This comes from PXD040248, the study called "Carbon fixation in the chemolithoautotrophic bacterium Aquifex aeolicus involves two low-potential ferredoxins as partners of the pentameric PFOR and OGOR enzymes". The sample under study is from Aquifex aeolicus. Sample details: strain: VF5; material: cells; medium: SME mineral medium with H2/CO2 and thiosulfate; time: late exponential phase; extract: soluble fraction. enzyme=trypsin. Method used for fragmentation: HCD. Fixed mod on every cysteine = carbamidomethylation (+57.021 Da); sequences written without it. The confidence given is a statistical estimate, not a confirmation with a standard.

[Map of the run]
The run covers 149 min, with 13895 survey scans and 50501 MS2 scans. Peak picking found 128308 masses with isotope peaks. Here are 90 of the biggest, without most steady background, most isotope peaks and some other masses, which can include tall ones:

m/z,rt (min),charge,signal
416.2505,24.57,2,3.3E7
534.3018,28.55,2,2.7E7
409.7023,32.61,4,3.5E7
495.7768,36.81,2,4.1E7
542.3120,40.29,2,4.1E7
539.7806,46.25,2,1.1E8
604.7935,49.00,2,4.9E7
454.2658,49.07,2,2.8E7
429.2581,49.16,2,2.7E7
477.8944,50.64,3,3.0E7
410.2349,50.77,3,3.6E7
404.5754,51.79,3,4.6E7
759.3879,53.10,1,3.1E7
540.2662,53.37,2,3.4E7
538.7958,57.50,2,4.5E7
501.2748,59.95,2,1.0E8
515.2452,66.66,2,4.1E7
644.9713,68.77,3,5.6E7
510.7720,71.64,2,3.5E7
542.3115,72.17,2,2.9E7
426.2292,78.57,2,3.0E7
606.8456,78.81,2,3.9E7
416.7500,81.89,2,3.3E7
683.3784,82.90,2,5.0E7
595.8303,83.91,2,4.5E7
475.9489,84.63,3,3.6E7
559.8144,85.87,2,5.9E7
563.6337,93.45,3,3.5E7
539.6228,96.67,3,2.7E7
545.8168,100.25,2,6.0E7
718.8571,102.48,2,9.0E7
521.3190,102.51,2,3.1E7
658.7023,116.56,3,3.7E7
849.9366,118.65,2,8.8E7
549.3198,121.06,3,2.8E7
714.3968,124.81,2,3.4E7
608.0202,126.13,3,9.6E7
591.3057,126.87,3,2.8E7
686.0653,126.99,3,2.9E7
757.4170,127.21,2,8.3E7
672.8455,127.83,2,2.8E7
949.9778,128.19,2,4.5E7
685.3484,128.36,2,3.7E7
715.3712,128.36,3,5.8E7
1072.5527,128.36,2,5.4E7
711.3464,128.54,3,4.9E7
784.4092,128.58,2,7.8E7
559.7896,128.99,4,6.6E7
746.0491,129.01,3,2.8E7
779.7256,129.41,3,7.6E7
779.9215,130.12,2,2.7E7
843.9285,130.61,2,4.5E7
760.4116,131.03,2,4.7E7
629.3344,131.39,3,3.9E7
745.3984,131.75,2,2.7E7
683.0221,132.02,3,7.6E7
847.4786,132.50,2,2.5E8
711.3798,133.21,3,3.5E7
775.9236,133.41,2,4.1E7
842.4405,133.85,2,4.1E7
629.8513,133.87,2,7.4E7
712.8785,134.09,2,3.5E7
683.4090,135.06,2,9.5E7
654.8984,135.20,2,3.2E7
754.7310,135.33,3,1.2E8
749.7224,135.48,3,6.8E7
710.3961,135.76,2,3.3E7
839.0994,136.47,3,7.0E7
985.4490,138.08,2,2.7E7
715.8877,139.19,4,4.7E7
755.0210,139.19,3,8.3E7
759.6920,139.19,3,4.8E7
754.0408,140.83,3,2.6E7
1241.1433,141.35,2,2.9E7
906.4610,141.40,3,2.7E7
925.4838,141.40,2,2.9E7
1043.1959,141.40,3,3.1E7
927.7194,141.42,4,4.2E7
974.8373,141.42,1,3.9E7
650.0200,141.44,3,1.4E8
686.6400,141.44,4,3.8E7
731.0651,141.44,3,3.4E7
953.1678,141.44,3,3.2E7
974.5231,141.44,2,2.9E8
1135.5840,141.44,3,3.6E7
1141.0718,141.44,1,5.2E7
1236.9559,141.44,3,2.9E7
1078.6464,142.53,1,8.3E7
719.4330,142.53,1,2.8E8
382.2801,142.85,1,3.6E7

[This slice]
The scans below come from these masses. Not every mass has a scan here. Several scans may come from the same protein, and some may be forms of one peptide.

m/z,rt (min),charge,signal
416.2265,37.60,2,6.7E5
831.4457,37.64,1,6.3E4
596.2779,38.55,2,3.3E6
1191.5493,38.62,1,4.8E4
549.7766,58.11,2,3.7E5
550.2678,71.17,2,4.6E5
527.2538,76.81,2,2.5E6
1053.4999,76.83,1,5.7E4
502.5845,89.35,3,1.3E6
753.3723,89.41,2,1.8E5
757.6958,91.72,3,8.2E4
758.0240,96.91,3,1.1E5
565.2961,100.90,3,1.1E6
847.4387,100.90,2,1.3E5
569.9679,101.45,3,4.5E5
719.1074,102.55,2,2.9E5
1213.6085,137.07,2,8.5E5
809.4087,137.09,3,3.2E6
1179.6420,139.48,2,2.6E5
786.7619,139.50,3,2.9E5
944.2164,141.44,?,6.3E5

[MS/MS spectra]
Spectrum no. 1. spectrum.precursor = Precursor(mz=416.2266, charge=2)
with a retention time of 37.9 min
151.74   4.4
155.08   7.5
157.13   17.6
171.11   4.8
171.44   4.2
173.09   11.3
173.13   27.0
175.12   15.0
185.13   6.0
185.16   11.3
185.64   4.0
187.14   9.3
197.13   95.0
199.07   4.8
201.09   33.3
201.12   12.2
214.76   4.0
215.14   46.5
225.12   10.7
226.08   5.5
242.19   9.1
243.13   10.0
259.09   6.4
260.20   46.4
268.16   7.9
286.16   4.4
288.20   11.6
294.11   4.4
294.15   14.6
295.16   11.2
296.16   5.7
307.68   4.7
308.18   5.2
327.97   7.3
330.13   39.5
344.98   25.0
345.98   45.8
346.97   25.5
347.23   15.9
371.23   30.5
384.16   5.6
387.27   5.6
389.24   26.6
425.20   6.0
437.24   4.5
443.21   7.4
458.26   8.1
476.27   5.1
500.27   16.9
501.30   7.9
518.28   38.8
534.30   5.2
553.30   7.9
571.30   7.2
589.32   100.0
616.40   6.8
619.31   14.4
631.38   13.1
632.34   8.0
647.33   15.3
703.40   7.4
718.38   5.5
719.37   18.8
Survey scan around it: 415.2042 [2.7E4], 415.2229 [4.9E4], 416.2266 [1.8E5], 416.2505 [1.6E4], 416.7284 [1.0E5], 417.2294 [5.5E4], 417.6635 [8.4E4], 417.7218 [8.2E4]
First choice: ELAEEIK
Conf.: tentative
Next best: none close
Peak labels: 260.20 y2, 389.24 y3, 518.28 y4, 589.32 y5, 295.16 y5²⁺, 243.13 b2, 443.21 b4, 242.19 y2-H2O, 371.23 y3-H2O, 500.27 y4-H2O, 571.30 y5-H2O, 286.16 y5-H2O²⁺, 225.12 b2-H2O, 296.16 b3-H2O, 425.20 b4-H2O, 215.14 a2, 330.13 AEE internal

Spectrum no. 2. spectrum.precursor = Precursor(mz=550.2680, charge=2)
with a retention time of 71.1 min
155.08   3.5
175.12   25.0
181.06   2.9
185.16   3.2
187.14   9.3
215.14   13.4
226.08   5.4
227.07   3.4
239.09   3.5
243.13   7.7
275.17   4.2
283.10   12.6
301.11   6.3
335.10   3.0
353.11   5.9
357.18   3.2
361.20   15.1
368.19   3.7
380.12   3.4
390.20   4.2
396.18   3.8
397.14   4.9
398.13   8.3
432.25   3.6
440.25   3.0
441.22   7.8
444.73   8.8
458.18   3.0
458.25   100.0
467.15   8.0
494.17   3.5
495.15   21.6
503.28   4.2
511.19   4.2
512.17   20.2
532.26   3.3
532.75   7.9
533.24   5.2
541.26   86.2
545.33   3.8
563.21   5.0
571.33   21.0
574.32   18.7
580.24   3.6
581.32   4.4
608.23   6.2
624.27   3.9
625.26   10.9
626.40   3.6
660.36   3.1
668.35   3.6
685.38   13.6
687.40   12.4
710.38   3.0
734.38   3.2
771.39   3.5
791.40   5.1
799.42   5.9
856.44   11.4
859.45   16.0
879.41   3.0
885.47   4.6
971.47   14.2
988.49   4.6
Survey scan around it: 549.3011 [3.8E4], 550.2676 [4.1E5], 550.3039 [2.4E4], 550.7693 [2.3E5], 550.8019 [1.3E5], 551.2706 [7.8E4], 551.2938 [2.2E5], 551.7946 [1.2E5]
First choice: ENGNNLPWR
Conf.: firm
Next best: none close
Peak labels: 175.12 y1, 361.20 y2, 458.25 y3, 571.33 y4, 685.38 y5, 799.42 y6, 856.44 y7, 301.11 b3, 441.22 y3-NH3, 668.35 y5-NH3, 226.08 b2-H2O, 227.07 b2-NH3, 283.10 b3-H2O, 397.14 b4-H2O, 398.13 b4-NH3, 511.19 b5-H2O, 512.17 b5-NH3, 624.27 b6-H2O, 625.26 b6-NH3, 541.26 prec-H2O²⁺

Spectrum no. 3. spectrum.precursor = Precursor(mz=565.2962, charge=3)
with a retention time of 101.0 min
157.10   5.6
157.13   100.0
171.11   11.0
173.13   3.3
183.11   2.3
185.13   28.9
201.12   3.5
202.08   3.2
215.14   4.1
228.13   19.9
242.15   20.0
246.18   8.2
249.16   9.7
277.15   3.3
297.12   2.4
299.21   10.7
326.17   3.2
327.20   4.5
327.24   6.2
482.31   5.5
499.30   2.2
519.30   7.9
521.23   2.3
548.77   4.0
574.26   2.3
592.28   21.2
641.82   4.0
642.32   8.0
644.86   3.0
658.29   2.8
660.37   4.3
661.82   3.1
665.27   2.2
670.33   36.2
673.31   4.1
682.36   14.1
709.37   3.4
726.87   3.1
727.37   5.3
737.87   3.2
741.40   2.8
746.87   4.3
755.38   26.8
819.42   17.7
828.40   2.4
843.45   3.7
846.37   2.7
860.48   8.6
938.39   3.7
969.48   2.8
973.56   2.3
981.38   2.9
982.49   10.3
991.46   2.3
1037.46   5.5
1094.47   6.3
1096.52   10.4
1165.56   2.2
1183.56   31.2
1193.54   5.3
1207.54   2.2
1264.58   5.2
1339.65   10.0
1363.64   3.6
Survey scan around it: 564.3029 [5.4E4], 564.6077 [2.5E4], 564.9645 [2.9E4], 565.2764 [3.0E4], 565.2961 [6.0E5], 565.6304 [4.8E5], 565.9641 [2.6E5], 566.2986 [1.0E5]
First choice: AIGIGVSNYHYCLVK
Conf.: firm
Next best: none close
Peak labels: 246.18 y2, 519.30 y4, 682.36 y5, 819.42 y6, 982.49 y7, 1096.52 y8, 548.77 y8²⁺, 1183.56 y9, 592.28 y9²⁺, 641.82 y10²⁺, 1339.65 y11, 670.33 y11²⁺, 726.87 y12²⁺, 755.38 y13²⁺, 185.13 b2, 242.15 b3, 661.82 y11-NH3²⁺, 746.87 y13-NH3²⁺, 157.13 a2, 157.10 GV internal, 171.11 IG internal, 202.08 SN internal, 228.13 GIG internal, 327.20 GIGV internal, 727.37 y12²⁺ M+1

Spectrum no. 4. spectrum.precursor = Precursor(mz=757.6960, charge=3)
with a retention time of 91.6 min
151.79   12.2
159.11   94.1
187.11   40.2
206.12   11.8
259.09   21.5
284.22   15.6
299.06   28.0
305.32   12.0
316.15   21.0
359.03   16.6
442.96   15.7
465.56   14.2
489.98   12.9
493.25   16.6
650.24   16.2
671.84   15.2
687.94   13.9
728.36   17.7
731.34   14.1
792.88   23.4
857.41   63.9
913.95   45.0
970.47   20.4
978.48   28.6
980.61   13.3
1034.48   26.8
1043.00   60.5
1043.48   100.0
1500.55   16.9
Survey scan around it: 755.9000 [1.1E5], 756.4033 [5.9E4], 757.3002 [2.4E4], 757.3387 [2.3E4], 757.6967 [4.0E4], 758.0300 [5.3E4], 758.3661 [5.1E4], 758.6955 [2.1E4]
First choice: SVEEIEENSRQNGNNLPWR
Conf.: good
Next best: none close
Peak labels: 970.47 y8, 728.36 y12²⁺, 792.88 y13²⁺, 857.41 y14²⁺, 913.95 y15²⁺, 978.48 y16²⁺, 1043.00 y17²⁺, 187.11 b2, 316.15 b3, 1034.48 y17-NH3²⁺, 159.11 a2, 259.09 EE internal

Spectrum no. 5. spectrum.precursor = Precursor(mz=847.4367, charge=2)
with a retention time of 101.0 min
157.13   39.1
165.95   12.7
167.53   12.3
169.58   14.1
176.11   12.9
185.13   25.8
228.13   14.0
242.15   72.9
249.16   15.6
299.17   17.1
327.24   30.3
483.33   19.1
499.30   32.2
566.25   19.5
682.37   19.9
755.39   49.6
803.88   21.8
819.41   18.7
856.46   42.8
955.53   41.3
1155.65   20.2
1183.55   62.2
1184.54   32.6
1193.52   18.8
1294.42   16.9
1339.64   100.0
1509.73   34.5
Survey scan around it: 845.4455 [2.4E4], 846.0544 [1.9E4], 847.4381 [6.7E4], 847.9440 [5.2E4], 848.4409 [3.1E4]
Same neutral mass as scan 3, at another charge and at about the same time. The peaks in common include scan 3's b2, b3, y5, y6, y9, y11 and y13²⁺.
First choice: AIGIGVSNYHYCLVK
Conf.: good
Next best: none close
Peak labels: 682.37 y5, 819.41 y6, 1183.55 y9, 1339.64 y11, 1509.73 y13, 755.39 y13²⁺, 185.13 b2, 242.15 b3, 157.13 a2, 228.13 GIG internal

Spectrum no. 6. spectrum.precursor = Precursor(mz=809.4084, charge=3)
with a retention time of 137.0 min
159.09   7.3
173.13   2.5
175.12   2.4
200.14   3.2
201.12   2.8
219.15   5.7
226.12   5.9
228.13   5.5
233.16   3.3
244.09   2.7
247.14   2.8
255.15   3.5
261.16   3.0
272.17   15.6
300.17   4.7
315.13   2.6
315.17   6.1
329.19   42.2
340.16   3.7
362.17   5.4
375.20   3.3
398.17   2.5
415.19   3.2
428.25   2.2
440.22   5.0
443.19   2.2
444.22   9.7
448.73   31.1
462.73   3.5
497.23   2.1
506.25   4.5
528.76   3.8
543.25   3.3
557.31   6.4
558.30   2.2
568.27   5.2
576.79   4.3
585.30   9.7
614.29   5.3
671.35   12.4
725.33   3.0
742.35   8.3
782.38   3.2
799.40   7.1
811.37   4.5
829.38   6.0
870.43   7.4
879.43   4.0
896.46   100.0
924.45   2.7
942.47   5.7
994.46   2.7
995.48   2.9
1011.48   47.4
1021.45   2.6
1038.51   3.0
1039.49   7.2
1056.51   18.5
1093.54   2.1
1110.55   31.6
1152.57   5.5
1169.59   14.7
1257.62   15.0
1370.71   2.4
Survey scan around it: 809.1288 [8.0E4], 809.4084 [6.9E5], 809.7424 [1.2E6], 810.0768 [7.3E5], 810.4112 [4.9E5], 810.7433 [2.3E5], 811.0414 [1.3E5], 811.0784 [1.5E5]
First choice: WIDQAQSLNLFVDPQNIDGPR
Conf.: firm
Next best: none close
Peak labels: 175.12 y1, 272.17 y2, 329.19 y3, 444.22 y4, 557.31 y5, 671.35 y6, 799.40 y7, 896.46 y8, 448.73 y8²⁺, 1011.48 y9, 506.25 y9²⁺, 1110.55 y10, 1257.62 y11, 1370.71 y12, 300.17 b2, 415.19 b3, 543.25 b4, 614.29 b5, 742.35 b6, 829.38 b7, 942.47 b8, 1056.51 b9, 1169.59 b10, 782.38 y7-NH3, 879.43 y8-NH3, 440.22 y8-NH3²⁺, 994.46 y9-NH3, 497.23 y9-H2O²⁺, 725.33 b6-NH3, 811.37 b7-H2O, 924.45 b8-H2O, 1039.49 b9-NH3, 1152.57 b10-NH3, 173.13 SL-CO internal, 200.14 LN-CO internal, 201.12 SL internal, 219.15 FV-CO internal, 226.12 PQ internal, 228.13 LN internal, 233.16 LF-CO internal, 244.09 DQ internal, 247.14 FV internal, 261.16 LF internal, 315.13 DQA internal, 315.17 SLN internal, 340.16 PQN internal, 362.17 FVD internal, 375.20 NLF internal, 428.25 SLNL internal, 443.19 DQAQ internal, 568.27 PQNID internal, 159.09 immonium W

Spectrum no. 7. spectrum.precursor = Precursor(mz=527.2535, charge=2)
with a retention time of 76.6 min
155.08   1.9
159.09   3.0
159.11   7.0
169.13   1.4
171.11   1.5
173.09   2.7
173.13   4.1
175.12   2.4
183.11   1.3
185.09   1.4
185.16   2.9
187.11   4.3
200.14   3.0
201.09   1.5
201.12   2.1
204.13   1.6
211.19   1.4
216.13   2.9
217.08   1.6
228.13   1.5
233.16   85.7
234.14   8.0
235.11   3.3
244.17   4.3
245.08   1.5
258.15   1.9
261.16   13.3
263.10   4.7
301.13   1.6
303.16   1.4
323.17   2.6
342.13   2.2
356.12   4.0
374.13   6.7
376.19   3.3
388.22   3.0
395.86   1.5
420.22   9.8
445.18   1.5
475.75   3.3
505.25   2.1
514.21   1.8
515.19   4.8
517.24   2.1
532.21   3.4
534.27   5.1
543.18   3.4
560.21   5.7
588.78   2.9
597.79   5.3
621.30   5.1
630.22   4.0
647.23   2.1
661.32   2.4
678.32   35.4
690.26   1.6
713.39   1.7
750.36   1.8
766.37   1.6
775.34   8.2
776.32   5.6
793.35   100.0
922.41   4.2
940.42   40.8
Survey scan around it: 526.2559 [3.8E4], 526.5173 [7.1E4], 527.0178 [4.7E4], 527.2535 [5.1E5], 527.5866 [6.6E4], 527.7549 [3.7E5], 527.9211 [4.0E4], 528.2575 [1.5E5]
First choice: LFDGSNWSK
Conf.: firm
Next best: none close
Peak labels: 234.14 y2, 420.22 y3, 534.27 y4, 621.30 y5, 678.32 y6, 793.35 y7, 940.42 y8, 261.16 b2, 376.19 b3, 216.13 y2-H2O, 517.24 y4-NH3, 775.34 y7-H2O, 776.32 y7-NH3, 922.41 y8-H2O, 233.16 a2, 235.11 FD-CO internal, 263.10 FD internal, 301.13 NW internal, 374.13 DGSN internal, 445.18 GSNW internal, 159.09 immonium W

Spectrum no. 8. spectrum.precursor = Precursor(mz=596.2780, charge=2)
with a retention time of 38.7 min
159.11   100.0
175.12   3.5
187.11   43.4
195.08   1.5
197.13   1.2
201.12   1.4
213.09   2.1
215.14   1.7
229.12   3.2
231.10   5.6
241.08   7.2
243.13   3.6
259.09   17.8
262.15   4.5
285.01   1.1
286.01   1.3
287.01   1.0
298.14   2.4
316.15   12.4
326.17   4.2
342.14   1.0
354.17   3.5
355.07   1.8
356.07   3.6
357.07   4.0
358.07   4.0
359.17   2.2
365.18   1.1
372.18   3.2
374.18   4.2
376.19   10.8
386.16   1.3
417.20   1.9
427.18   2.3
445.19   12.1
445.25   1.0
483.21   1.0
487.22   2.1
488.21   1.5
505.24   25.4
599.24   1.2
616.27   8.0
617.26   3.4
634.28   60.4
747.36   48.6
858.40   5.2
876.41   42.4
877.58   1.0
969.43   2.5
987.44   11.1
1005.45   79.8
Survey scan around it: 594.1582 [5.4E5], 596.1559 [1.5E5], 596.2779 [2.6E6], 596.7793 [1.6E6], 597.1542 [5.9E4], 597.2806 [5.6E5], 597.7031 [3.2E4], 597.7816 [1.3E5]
Against scan 4, the neutral mass is about 1079.52 Da lighter. Shared peaks include that scan's b2 and b3. Shifted by that mass, divided by the ion's charge: scan 4's y15²⁺ to 374.18 (y6²⁺ here).
First choice: SVEEIEENSR
Conf.: firm
Next best: none close
Peak labels: 175.12 y1, 262.15 y2, 376.19 y3, 505.24 y4, 634.28 y5, 747.36 y6, 374.18 y6²⁺, 876.41 y7, 1005.45 y8, 187.11 b2, 316.15 b3, 445.19 b4, 359.17 y3-NH3, 487.22 y4-H2O, 488.21 y4-NH3, 616.27 y5-H2O, 617.26 y5-NH3, 365.18 y6-H2O²⁺, 858.40 y7-H2O, 987.44 y8-H2O, 298.14 b3-H2O, 427.18 b4-H2O, 159.11 a2, 417.20 a4, 201.12 VE-CO internal, 215.14 EI-CO internal, 229.12 VE internal, 231.10 EE-CO internal, 241.08 EE-H2O internal, 243.13 EI internal, 259.09 EE internal, 354.17 EEI-H2O internal, 372.18 EEI internal

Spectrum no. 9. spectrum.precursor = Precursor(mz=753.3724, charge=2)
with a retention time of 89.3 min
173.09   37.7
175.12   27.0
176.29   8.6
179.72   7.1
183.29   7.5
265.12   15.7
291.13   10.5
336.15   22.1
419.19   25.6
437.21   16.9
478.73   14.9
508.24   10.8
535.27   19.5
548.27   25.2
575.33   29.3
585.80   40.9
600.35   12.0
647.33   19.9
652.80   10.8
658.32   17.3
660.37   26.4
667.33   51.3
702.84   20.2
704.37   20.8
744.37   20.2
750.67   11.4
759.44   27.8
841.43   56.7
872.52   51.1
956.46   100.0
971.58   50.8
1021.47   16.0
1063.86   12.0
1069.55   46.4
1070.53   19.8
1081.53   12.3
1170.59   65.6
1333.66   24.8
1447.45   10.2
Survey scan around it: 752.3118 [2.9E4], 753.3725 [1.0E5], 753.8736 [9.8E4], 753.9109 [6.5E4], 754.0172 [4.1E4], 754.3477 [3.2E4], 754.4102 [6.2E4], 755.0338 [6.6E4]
First choice: TAYTIDHEWTIR
Conf.: firm
Next best: none close
Peak labels: 175.12 y1, 575.33 y4, 704.37 y5, 841.43 y6, 956.46 y7, 478.73 y7²⁺, 1069.55 y8, 535.27 y8²⁺, 1170.59 y9, 585.80 y9²⁺, 1333.66 y10, 667.33 y10²⁺, 702.84 y11²⁺, 173.09 b2, 336.15 b3, 437.21 b4, 658.32 y10-H2O²⁺, 419.19 b4-H2O, 744.37 prec-H2O²⁺, 265.12 YT internal
Likely co-fragmented peptide: YGSEVVLVEIKDR (2+), giving 660.37 y5, 759.44 y6, 872.52 y7, 971.58 y8

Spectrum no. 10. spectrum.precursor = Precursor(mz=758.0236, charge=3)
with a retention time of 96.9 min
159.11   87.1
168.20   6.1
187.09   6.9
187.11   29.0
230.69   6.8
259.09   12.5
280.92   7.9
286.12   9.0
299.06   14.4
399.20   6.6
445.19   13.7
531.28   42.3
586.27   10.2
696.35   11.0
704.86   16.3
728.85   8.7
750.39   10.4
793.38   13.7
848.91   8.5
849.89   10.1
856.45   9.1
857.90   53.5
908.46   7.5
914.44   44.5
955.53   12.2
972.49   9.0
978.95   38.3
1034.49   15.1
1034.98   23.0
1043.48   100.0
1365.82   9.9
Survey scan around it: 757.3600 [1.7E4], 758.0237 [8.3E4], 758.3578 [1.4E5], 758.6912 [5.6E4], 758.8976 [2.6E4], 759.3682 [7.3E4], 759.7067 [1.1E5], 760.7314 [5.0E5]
Relative to scan 4, this peptide measures about 0.98 Da heavier. The peaks in common include that scan's b2. Moved by the same mass, divided by the ion's charge: that scan's y12²⁺ to 728.85, y13²⁺ to 793.38, y14²⁺ to 857.90, y15²⁺ to 914.44, y16²⁺ to 978.95.
First choice: SVEEIEENSRQN(deam)GNNLPWR
Conf.: fair
Next best: SVEEIEEN(deam)SRQNGNNLPWR - speculative; SVEEIEENSRQNGNN(deam)LPWR - speculative
The doubt is over which residue is modified.
Peak labels under the best match: 856.45 y7, 728.85 y12²⁺, 793.38 y13²⁺, 857.90 y14²⁺, 914.44 y15²⁺, 978.95 y16²⁺, 1043.48 y17²⁺, 187.11 b2, 445.19 b4, 1034.49 y17-H2O²⁺, 1034.98 y17-NH3²⁺, 159.11 a2, 259.09 EE internal, 286.12 GNN internal, 399.20 GNNL internal

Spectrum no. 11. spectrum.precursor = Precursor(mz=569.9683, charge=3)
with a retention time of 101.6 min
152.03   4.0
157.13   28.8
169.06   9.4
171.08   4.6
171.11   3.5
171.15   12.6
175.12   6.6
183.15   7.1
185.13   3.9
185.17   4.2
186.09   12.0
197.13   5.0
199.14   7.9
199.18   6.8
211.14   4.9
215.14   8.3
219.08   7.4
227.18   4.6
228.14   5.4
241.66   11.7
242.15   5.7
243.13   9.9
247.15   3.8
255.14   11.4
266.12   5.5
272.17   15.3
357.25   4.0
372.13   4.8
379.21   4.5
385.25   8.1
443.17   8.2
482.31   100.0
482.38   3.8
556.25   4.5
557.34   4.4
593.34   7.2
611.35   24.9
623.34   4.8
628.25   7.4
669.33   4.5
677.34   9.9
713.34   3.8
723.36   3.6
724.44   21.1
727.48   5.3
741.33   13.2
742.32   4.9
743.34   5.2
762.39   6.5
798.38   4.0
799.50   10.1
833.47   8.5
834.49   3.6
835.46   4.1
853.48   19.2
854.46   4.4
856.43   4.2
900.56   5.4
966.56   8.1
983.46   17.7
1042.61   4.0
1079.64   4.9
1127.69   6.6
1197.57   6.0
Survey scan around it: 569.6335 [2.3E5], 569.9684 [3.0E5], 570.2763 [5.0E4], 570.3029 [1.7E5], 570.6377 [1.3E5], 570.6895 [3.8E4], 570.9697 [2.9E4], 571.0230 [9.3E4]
First choice: not identified

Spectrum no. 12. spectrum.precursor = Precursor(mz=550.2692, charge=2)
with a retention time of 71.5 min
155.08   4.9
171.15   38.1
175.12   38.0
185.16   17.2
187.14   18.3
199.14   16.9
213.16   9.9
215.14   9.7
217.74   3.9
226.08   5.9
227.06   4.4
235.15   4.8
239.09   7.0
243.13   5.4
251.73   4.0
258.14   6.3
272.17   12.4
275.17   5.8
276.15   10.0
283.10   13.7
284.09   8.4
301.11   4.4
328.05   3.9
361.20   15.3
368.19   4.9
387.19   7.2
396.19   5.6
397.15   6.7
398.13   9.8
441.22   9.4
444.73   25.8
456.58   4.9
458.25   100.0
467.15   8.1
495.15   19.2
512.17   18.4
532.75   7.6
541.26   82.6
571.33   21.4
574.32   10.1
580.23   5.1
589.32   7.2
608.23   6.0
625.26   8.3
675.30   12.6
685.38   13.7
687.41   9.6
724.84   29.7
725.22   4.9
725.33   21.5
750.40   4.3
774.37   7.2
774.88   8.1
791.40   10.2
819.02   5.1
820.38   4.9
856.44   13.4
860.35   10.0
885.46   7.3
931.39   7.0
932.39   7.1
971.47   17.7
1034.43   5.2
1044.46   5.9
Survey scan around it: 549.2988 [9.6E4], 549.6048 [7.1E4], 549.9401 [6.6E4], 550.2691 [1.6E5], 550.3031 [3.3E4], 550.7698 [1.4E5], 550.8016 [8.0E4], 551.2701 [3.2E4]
Same precursor as scan 2 and at about the same time. The peaks in common include scan 2's b3, y1, y2, y3, y4, y5 and y7.
First choice: ENGNNLPWR
Conf.: firm
Next best: none close
Peak labels: 175.12 y1, 361.20 y2, 458.25 y3, 571.33 y4, 685.38 y5, 856.44 y7, 301.11 b3, 441.22 y3-NH3, 226.08 b2-H2O, 227.06 b2-NH3, 283.10 b3-H2O, 284.09 b3-NH3, 397.15 b4-H2O, 398.13 b4-NH3, 512.17 b5-NH3, 625.26 b6-NH3, 541.26 prec-H2O²⁺

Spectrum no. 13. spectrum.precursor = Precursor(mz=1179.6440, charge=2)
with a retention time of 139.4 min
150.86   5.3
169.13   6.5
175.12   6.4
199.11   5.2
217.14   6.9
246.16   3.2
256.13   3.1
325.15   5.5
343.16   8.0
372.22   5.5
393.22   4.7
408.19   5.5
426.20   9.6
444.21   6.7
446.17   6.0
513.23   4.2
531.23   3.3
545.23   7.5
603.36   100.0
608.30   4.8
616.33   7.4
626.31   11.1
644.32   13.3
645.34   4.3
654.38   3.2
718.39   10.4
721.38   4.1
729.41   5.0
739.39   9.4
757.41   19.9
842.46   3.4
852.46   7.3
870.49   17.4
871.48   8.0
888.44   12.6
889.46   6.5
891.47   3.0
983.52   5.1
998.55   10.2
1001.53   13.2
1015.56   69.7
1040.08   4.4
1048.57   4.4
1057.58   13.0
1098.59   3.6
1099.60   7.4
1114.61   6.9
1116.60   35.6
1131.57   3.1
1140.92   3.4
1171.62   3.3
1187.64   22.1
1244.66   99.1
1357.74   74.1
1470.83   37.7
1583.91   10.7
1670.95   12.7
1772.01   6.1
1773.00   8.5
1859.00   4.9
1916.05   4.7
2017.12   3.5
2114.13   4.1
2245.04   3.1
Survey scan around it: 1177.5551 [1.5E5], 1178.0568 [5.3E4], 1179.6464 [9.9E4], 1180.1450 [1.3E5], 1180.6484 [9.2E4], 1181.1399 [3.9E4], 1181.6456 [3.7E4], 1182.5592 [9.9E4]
First choice: LMPTGSTSLILGATPSIDPIFAR
Conf.: firm
Next best: none close
Peak labels: 175.12 y1, 246.16 y2, 393.22 y3, 603.36 y5, 718.39 y6, 1015.56 y9, 1116.60 y10, 1187.64 y11, 1244.66 y12, 1357.74 y13, 1470.83 y14, 1583.91 y15, 1670.95 y16, 1916.05 y19, 2114.13 y21, 1057.58 y21²⁺, 888.44 b9, 1001.53 b10, 1114.61 b11, 1098.59 y10-H2O, 1048.57 y21-H2O²⁺, 983.52 b10-H2O, 217.14 a2, 199.11 PT internal, 256.13 PTG internal, 343.16 PTGS internal, 444.21 PTGST internal

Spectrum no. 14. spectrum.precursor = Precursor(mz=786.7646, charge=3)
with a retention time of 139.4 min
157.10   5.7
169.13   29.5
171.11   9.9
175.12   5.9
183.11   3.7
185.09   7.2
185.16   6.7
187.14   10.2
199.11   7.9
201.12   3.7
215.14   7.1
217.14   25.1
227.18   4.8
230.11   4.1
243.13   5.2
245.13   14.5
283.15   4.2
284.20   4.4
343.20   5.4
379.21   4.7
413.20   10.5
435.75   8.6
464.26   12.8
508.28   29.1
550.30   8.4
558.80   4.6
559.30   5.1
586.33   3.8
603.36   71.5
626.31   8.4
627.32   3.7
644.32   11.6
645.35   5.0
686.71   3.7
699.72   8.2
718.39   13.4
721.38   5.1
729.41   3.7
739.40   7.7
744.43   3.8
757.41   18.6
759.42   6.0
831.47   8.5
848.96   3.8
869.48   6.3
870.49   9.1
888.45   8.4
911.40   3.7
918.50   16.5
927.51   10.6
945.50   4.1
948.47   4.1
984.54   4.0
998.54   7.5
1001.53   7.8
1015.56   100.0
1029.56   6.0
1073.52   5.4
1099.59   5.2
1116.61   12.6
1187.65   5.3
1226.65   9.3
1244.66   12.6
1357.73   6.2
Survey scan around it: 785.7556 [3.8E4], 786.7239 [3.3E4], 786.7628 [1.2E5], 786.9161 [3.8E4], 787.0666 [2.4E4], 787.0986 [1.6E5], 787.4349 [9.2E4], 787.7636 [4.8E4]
Same neutral mass as scan 13, in a different charge state and at about the same time. The peaks in common include that scan's b10, y1, y5, y6, y9, y10, y11 and y12.
First choice: LMPTGSTSLILGATPSIDPIFAR
Conf.: firm
Next best: none close
Peak labels: 175.12 y1, 603.36 y5, 718.39 y6, 831.47 y7, 918.50 y8, 1015.56 y9, 508.28 y9²⁺, 1116.61 y10, 558.80 y10²⁺, 1187.65 y11, 1244.66 y12, 245.13 b2, 888.45 b9, 1001.53 b10, 1226.65 y12-H2O, 217.14 a2, 157.10 PS-CO internal, 171.11 LG internal, 183.11 SL-H2O internal, 185.09 PS internal, 199.11 PT internal, 201.12 SL internal, 227.18 LI internal, 230.11 GAT internal, 284.20 ILG internal, 343.20 LGAT internal, 413.20 PSID internal, 559.30 y10²⁺ M+1

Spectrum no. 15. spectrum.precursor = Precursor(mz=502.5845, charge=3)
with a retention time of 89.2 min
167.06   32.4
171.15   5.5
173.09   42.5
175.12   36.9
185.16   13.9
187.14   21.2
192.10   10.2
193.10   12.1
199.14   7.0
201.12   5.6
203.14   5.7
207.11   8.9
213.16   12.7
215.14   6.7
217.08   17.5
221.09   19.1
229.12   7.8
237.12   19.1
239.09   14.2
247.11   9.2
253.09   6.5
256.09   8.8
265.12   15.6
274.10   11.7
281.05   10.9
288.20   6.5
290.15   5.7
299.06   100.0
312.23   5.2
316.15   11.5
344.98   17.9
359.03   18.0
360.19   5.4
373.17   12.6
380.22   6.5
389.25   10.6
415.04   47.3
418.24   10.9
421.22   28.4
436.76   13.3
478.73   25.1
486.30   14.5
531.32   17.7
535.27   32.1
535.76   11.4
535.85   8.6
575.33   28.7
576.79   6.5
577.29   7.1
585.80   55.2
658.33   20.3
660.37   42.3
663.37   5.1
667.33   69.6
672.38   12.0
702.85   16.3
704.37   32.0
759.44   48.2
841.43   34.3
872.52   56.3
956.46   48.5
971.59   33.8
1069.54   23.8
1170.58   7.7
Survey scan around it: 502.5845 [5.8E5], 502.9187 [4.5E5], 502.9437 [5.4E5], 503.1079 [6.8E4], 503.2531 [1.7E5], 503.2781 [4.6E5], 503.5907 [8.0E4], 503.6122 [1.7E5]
The same neutral mass as scan 9, in a different charge state and at about the same time. Shared peaks include that scan's y7, y7²⁺, y8, y8²⁺, y9, y9²⁺, y10²⁺ and y11²⁺.
First choice: TAYTIDHEWTIR
Conf.: firm
Next best: none close
Peak labels: 175.12 y1, 288.20 y2, 389.25 y3, 575.33 y4, 704.37 y5, 841.43 y6, 421.22 y6²⁺, 956.46 y7, 478.73 y7²⁺, 1069.54 y8, 535.27 y8²⁺, 1170.58 y9, 585.80 y9²⁺, 667.33 y10²⁺, 702.85 y11²⁺, 173.09 b2, 576.79 y9-H2O²⁺, 658.33 y10-H2O²⁺, 187.14 TI-CO internal, 201.12 ID-CO internal, 215.14 TI internal, 229.12 ID internal, 237.12 YT-CO internal, 247.11 YT-H2O internal, 253.09 DH internal, 265.12 YT internal, 577.29 y9-H2O²⁺ M+1
Likely co-fragmented peptide: YGSEVVLVEIKDR (3+), giving 221.09 b2, 290.15 y2, 418.24 y3, 531.32 y4, 660.37 y5, 759.44 y6, 872.52 y7, 971.59 y8

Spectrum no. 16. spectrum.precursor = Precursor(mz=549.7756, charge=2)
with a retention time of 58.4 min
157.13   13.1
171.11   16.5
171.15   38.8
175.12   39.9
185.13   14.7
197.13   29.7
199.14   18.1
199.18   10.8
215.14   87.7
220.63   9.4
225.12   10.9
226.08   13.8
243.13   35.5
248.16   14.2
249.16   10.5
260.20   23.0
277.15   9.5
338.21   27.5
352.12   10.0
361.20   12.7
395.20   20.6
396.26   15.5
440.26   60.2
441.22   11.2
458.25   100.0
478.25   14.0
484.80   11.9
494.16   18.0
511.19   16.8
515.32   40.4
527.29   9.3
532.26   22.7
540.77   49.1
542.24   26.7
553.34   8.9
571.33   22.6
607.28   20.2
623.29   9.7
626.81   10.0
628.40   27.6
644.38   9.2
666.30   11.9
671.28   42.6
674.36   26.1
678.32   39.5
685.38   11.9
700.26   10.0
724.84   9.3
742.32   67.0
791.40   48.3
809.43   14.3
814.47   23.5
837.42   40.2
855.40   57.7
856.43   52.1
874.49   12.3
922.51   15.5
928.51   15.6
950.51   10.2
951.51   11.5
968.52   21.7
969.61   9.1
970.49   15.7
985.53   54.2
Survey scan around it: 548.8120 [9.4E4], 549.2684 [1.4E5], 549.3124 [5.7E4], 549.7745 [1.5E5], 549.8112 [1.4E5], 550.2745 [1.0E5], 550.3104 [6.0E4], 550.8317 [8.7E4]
First choice: QNGNNLPWR
Conf.: firm
Next best: none close
Peak labels: 175.12 y1, 361.20 y2, 458.25 y3, 571.33 y4, 685.38 y5, 970.49 y8, 441.22 y3-NH3, 226.08 b2-NH3, 511.19 b5-NH3, 623.29 b6-H2O, 540.77 prec-H2O²⁺
Likely co-fragmented peptide: IGNGEIGPITK (2+), giving 171.11 b2, 248.16 y2, 515.32 y5, 628.40 y6, 928.51 y9, 985.53 y10

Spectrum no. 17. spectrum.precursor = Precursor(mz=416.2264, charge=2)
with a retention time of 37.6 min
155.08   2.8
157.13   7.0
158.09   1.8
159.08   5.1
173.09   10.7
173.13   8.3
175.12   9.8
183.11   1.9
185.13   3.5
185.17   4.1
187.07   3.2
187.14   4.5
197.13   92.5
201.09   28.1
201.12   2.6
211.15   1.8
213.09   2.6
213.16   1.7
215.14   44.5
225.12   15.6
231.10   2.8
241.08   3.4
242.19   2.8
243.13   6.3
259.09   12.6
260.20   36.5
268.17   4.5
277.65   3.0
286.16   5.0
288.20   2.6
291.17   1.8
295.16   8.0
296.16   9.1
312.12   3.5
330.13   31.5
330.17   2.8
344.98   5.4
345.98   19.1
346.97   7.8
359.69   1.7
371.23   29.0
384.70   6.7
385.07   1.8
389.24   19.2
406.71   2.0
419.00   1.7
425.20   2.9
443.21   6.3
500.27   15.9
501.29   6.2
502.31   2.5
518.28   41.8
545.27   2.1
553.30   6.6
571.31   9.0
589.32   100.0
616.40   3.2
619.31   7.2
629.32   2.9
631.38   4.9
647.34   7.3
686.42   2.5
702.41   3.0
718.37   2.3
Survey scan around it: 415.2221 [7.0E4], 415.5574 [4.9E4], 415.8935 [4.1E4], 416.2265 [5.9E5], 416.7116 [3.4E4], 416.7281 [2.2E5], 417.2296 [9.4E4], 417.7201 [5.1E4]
First choice: ELAEEIK
Conf.: good
Next best: none close
Peak labels: 260.20 y2, 389.24 y3, 518.28 y4, 589.32 y5, 295.16 y5²⁺, 702.41 y6, 243.13 b2, 443.21 b4, 242.19 y2-H2O, 371.23 y3-H2O, 500.27 y4-H2O, 571.31 y5-H2O, 286.16 y5-H2O²⁺, 225.12 b2-H2O, 296.16 b3-H2O, 425.20 b4-H2O, 215.14 a2, 157.13 LA-CO internal, 173.09 AE-CO internal, 185.13 LA internal, 201.09 AE internal, 231.10 EE-CO internal, 241.08 EE-H2O internal, 259.09 EE internal, 312.12 AEE-H2O internal, 330.13 AEE internal

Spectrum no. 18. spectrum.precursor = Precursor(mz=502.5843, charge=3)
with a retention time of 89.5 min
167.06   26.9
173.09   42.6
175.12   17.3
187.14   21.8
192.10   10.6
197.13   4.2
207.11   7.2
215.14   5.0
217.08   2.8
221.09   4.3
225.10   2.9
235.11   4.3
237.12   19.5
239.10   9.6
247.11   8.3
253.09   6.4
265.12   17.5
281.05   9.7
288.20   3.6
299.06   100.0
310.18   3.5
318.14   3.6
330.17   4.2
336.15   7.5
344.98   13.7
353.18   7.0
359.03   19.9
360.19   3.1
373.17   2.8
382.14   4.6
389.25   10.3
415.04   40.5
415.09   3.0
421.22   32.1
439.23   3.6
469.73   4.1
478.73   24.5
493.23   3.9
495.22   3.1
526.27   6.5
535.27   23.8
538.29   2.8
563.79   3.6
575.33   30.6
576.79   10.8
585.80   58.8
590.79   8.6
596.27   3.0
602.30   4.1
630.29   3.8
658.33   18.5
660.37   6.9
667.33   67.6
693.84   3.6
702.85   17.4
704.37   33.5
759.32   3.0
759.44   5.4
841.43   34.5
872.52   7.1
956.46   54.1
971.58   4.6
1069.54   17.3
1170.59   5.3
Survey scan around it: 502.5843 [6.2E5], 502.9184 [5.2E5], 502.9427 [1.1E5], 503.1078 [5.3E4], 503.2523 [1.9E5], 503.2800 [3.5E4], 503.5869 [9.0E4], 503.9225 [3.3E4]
Same precursor as scan 15 and at about the same time. Shared peaks include that scan's y7, y7²⁺, y8, y8²⁺, y9, y9²⁺, y10²⁺ and y11²⁺.
First choice: TAYTIDHEWTIR
Conf.: firm
Next best: none close
Peak labels: 175.12 y1, 288.20 y2, 389.25 y3, 575.33 y4, 704.37 y5, 841.43 y6, 421.22 y6²⁺, 956.46 y7, 478.73 y7²⁺, 1069.54 y8, 535.27 y8²⁺, 1170.59 y9, 585.80 y9²⁺, 667.33 y10²⁺, 702.85 y11²⁺, 173.09 b2, 336.15 b3, 469.73 y7-H2O²⁺, 526.27 y8-H2O²⁺, 576.79 y9-H2O²⁺, 658.33 y10-H2O²⁺, 693.84 y11-H2O²⁺, 318.14 b3-H2O, 187.14 TI-CO internal, 197.13 TI-H2O internal, 207.11 AY-CO internal, 215.14 TI internal, 225.10 DH-CO internal, 235.11 AY internal, 237.12 YT-CO internal, 247.11 YT-H2O internal, 253.09 DH internal, 265.12 YT internal, 330.17 TID internal, 382.14 DHE internal, 493.23 YTID internal, 495.22 IDHE internal
Likely co-fragmented peptide: YGSEVVLVEIKDR (3+), giving 660.37 y5, 759.44 y6, 872.52 y7, 971.58 y8

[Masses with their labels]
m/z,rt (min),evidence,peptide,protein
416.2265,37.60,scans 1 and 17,ELAEEIK,nrdA
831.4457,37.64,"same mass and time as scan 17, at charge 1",ELAEEIK,nrdA
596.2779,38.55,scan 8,SVEEIEENSR,nrdA
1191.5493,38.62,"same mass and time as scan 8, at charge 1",SVEEIEENSR,nrdA
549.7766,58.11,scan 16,QNGNNLPWR,nrdA
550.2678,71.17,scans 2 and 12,ENGNNLPWR,nrdA (or a close relative)
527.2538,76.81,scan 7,LFDGSNWSK,nrdA
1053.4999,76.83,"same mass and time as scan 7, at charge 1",LFDGSNWSK,nrdA
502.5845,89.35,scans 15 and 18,TAYTIDHEWTIR,nrdA
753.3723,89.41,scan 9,TAYTIDHEWTIR,nrdA
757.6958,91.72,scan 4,SVEEIEENSRQNGNNLPWR,nrdA
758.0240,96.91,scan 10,SVEEIEENSRQN(deam)GNNLPWR (uncertain),"nrdA, if the peptide is right"
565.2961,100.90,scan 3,AIGIGVSNYHYCLVK,nrdA
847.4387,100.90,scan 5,AIGIGVSNYHYCLVK,nrdA
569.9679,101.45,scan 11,unknown,-
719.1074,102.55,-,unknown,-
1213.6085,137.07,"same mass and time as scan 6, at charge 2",WIDQAQSLNLFVDPQNIDGPR,nrdA
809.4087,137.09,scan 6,WIDQAQSLNLFVDPQNIDGPR,nrdA
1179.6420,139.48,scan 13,LMPTGSTSLILGATPSIDPIFAR,nrdA
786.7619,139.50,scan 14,LMPTGSTSLILGATPSIDPIFAR,nrdA
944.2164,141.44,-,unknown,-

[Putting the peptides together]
- Scans 2, 3, 4, 5, 6, 7, 8, 9, 12, 13, 14, 15, 16, 17 and 18: 10 peptides of Ribonucleoside-diphosphate reductase subunit alpha (nrdA, O66503). These scans cover residues 571-585, 626-634, 641-666, 678-700, 727-738 and 746-766 of its 801 residues. 1 of the peptides could also come from a close relative. Scans 1 and 10 may belong here too.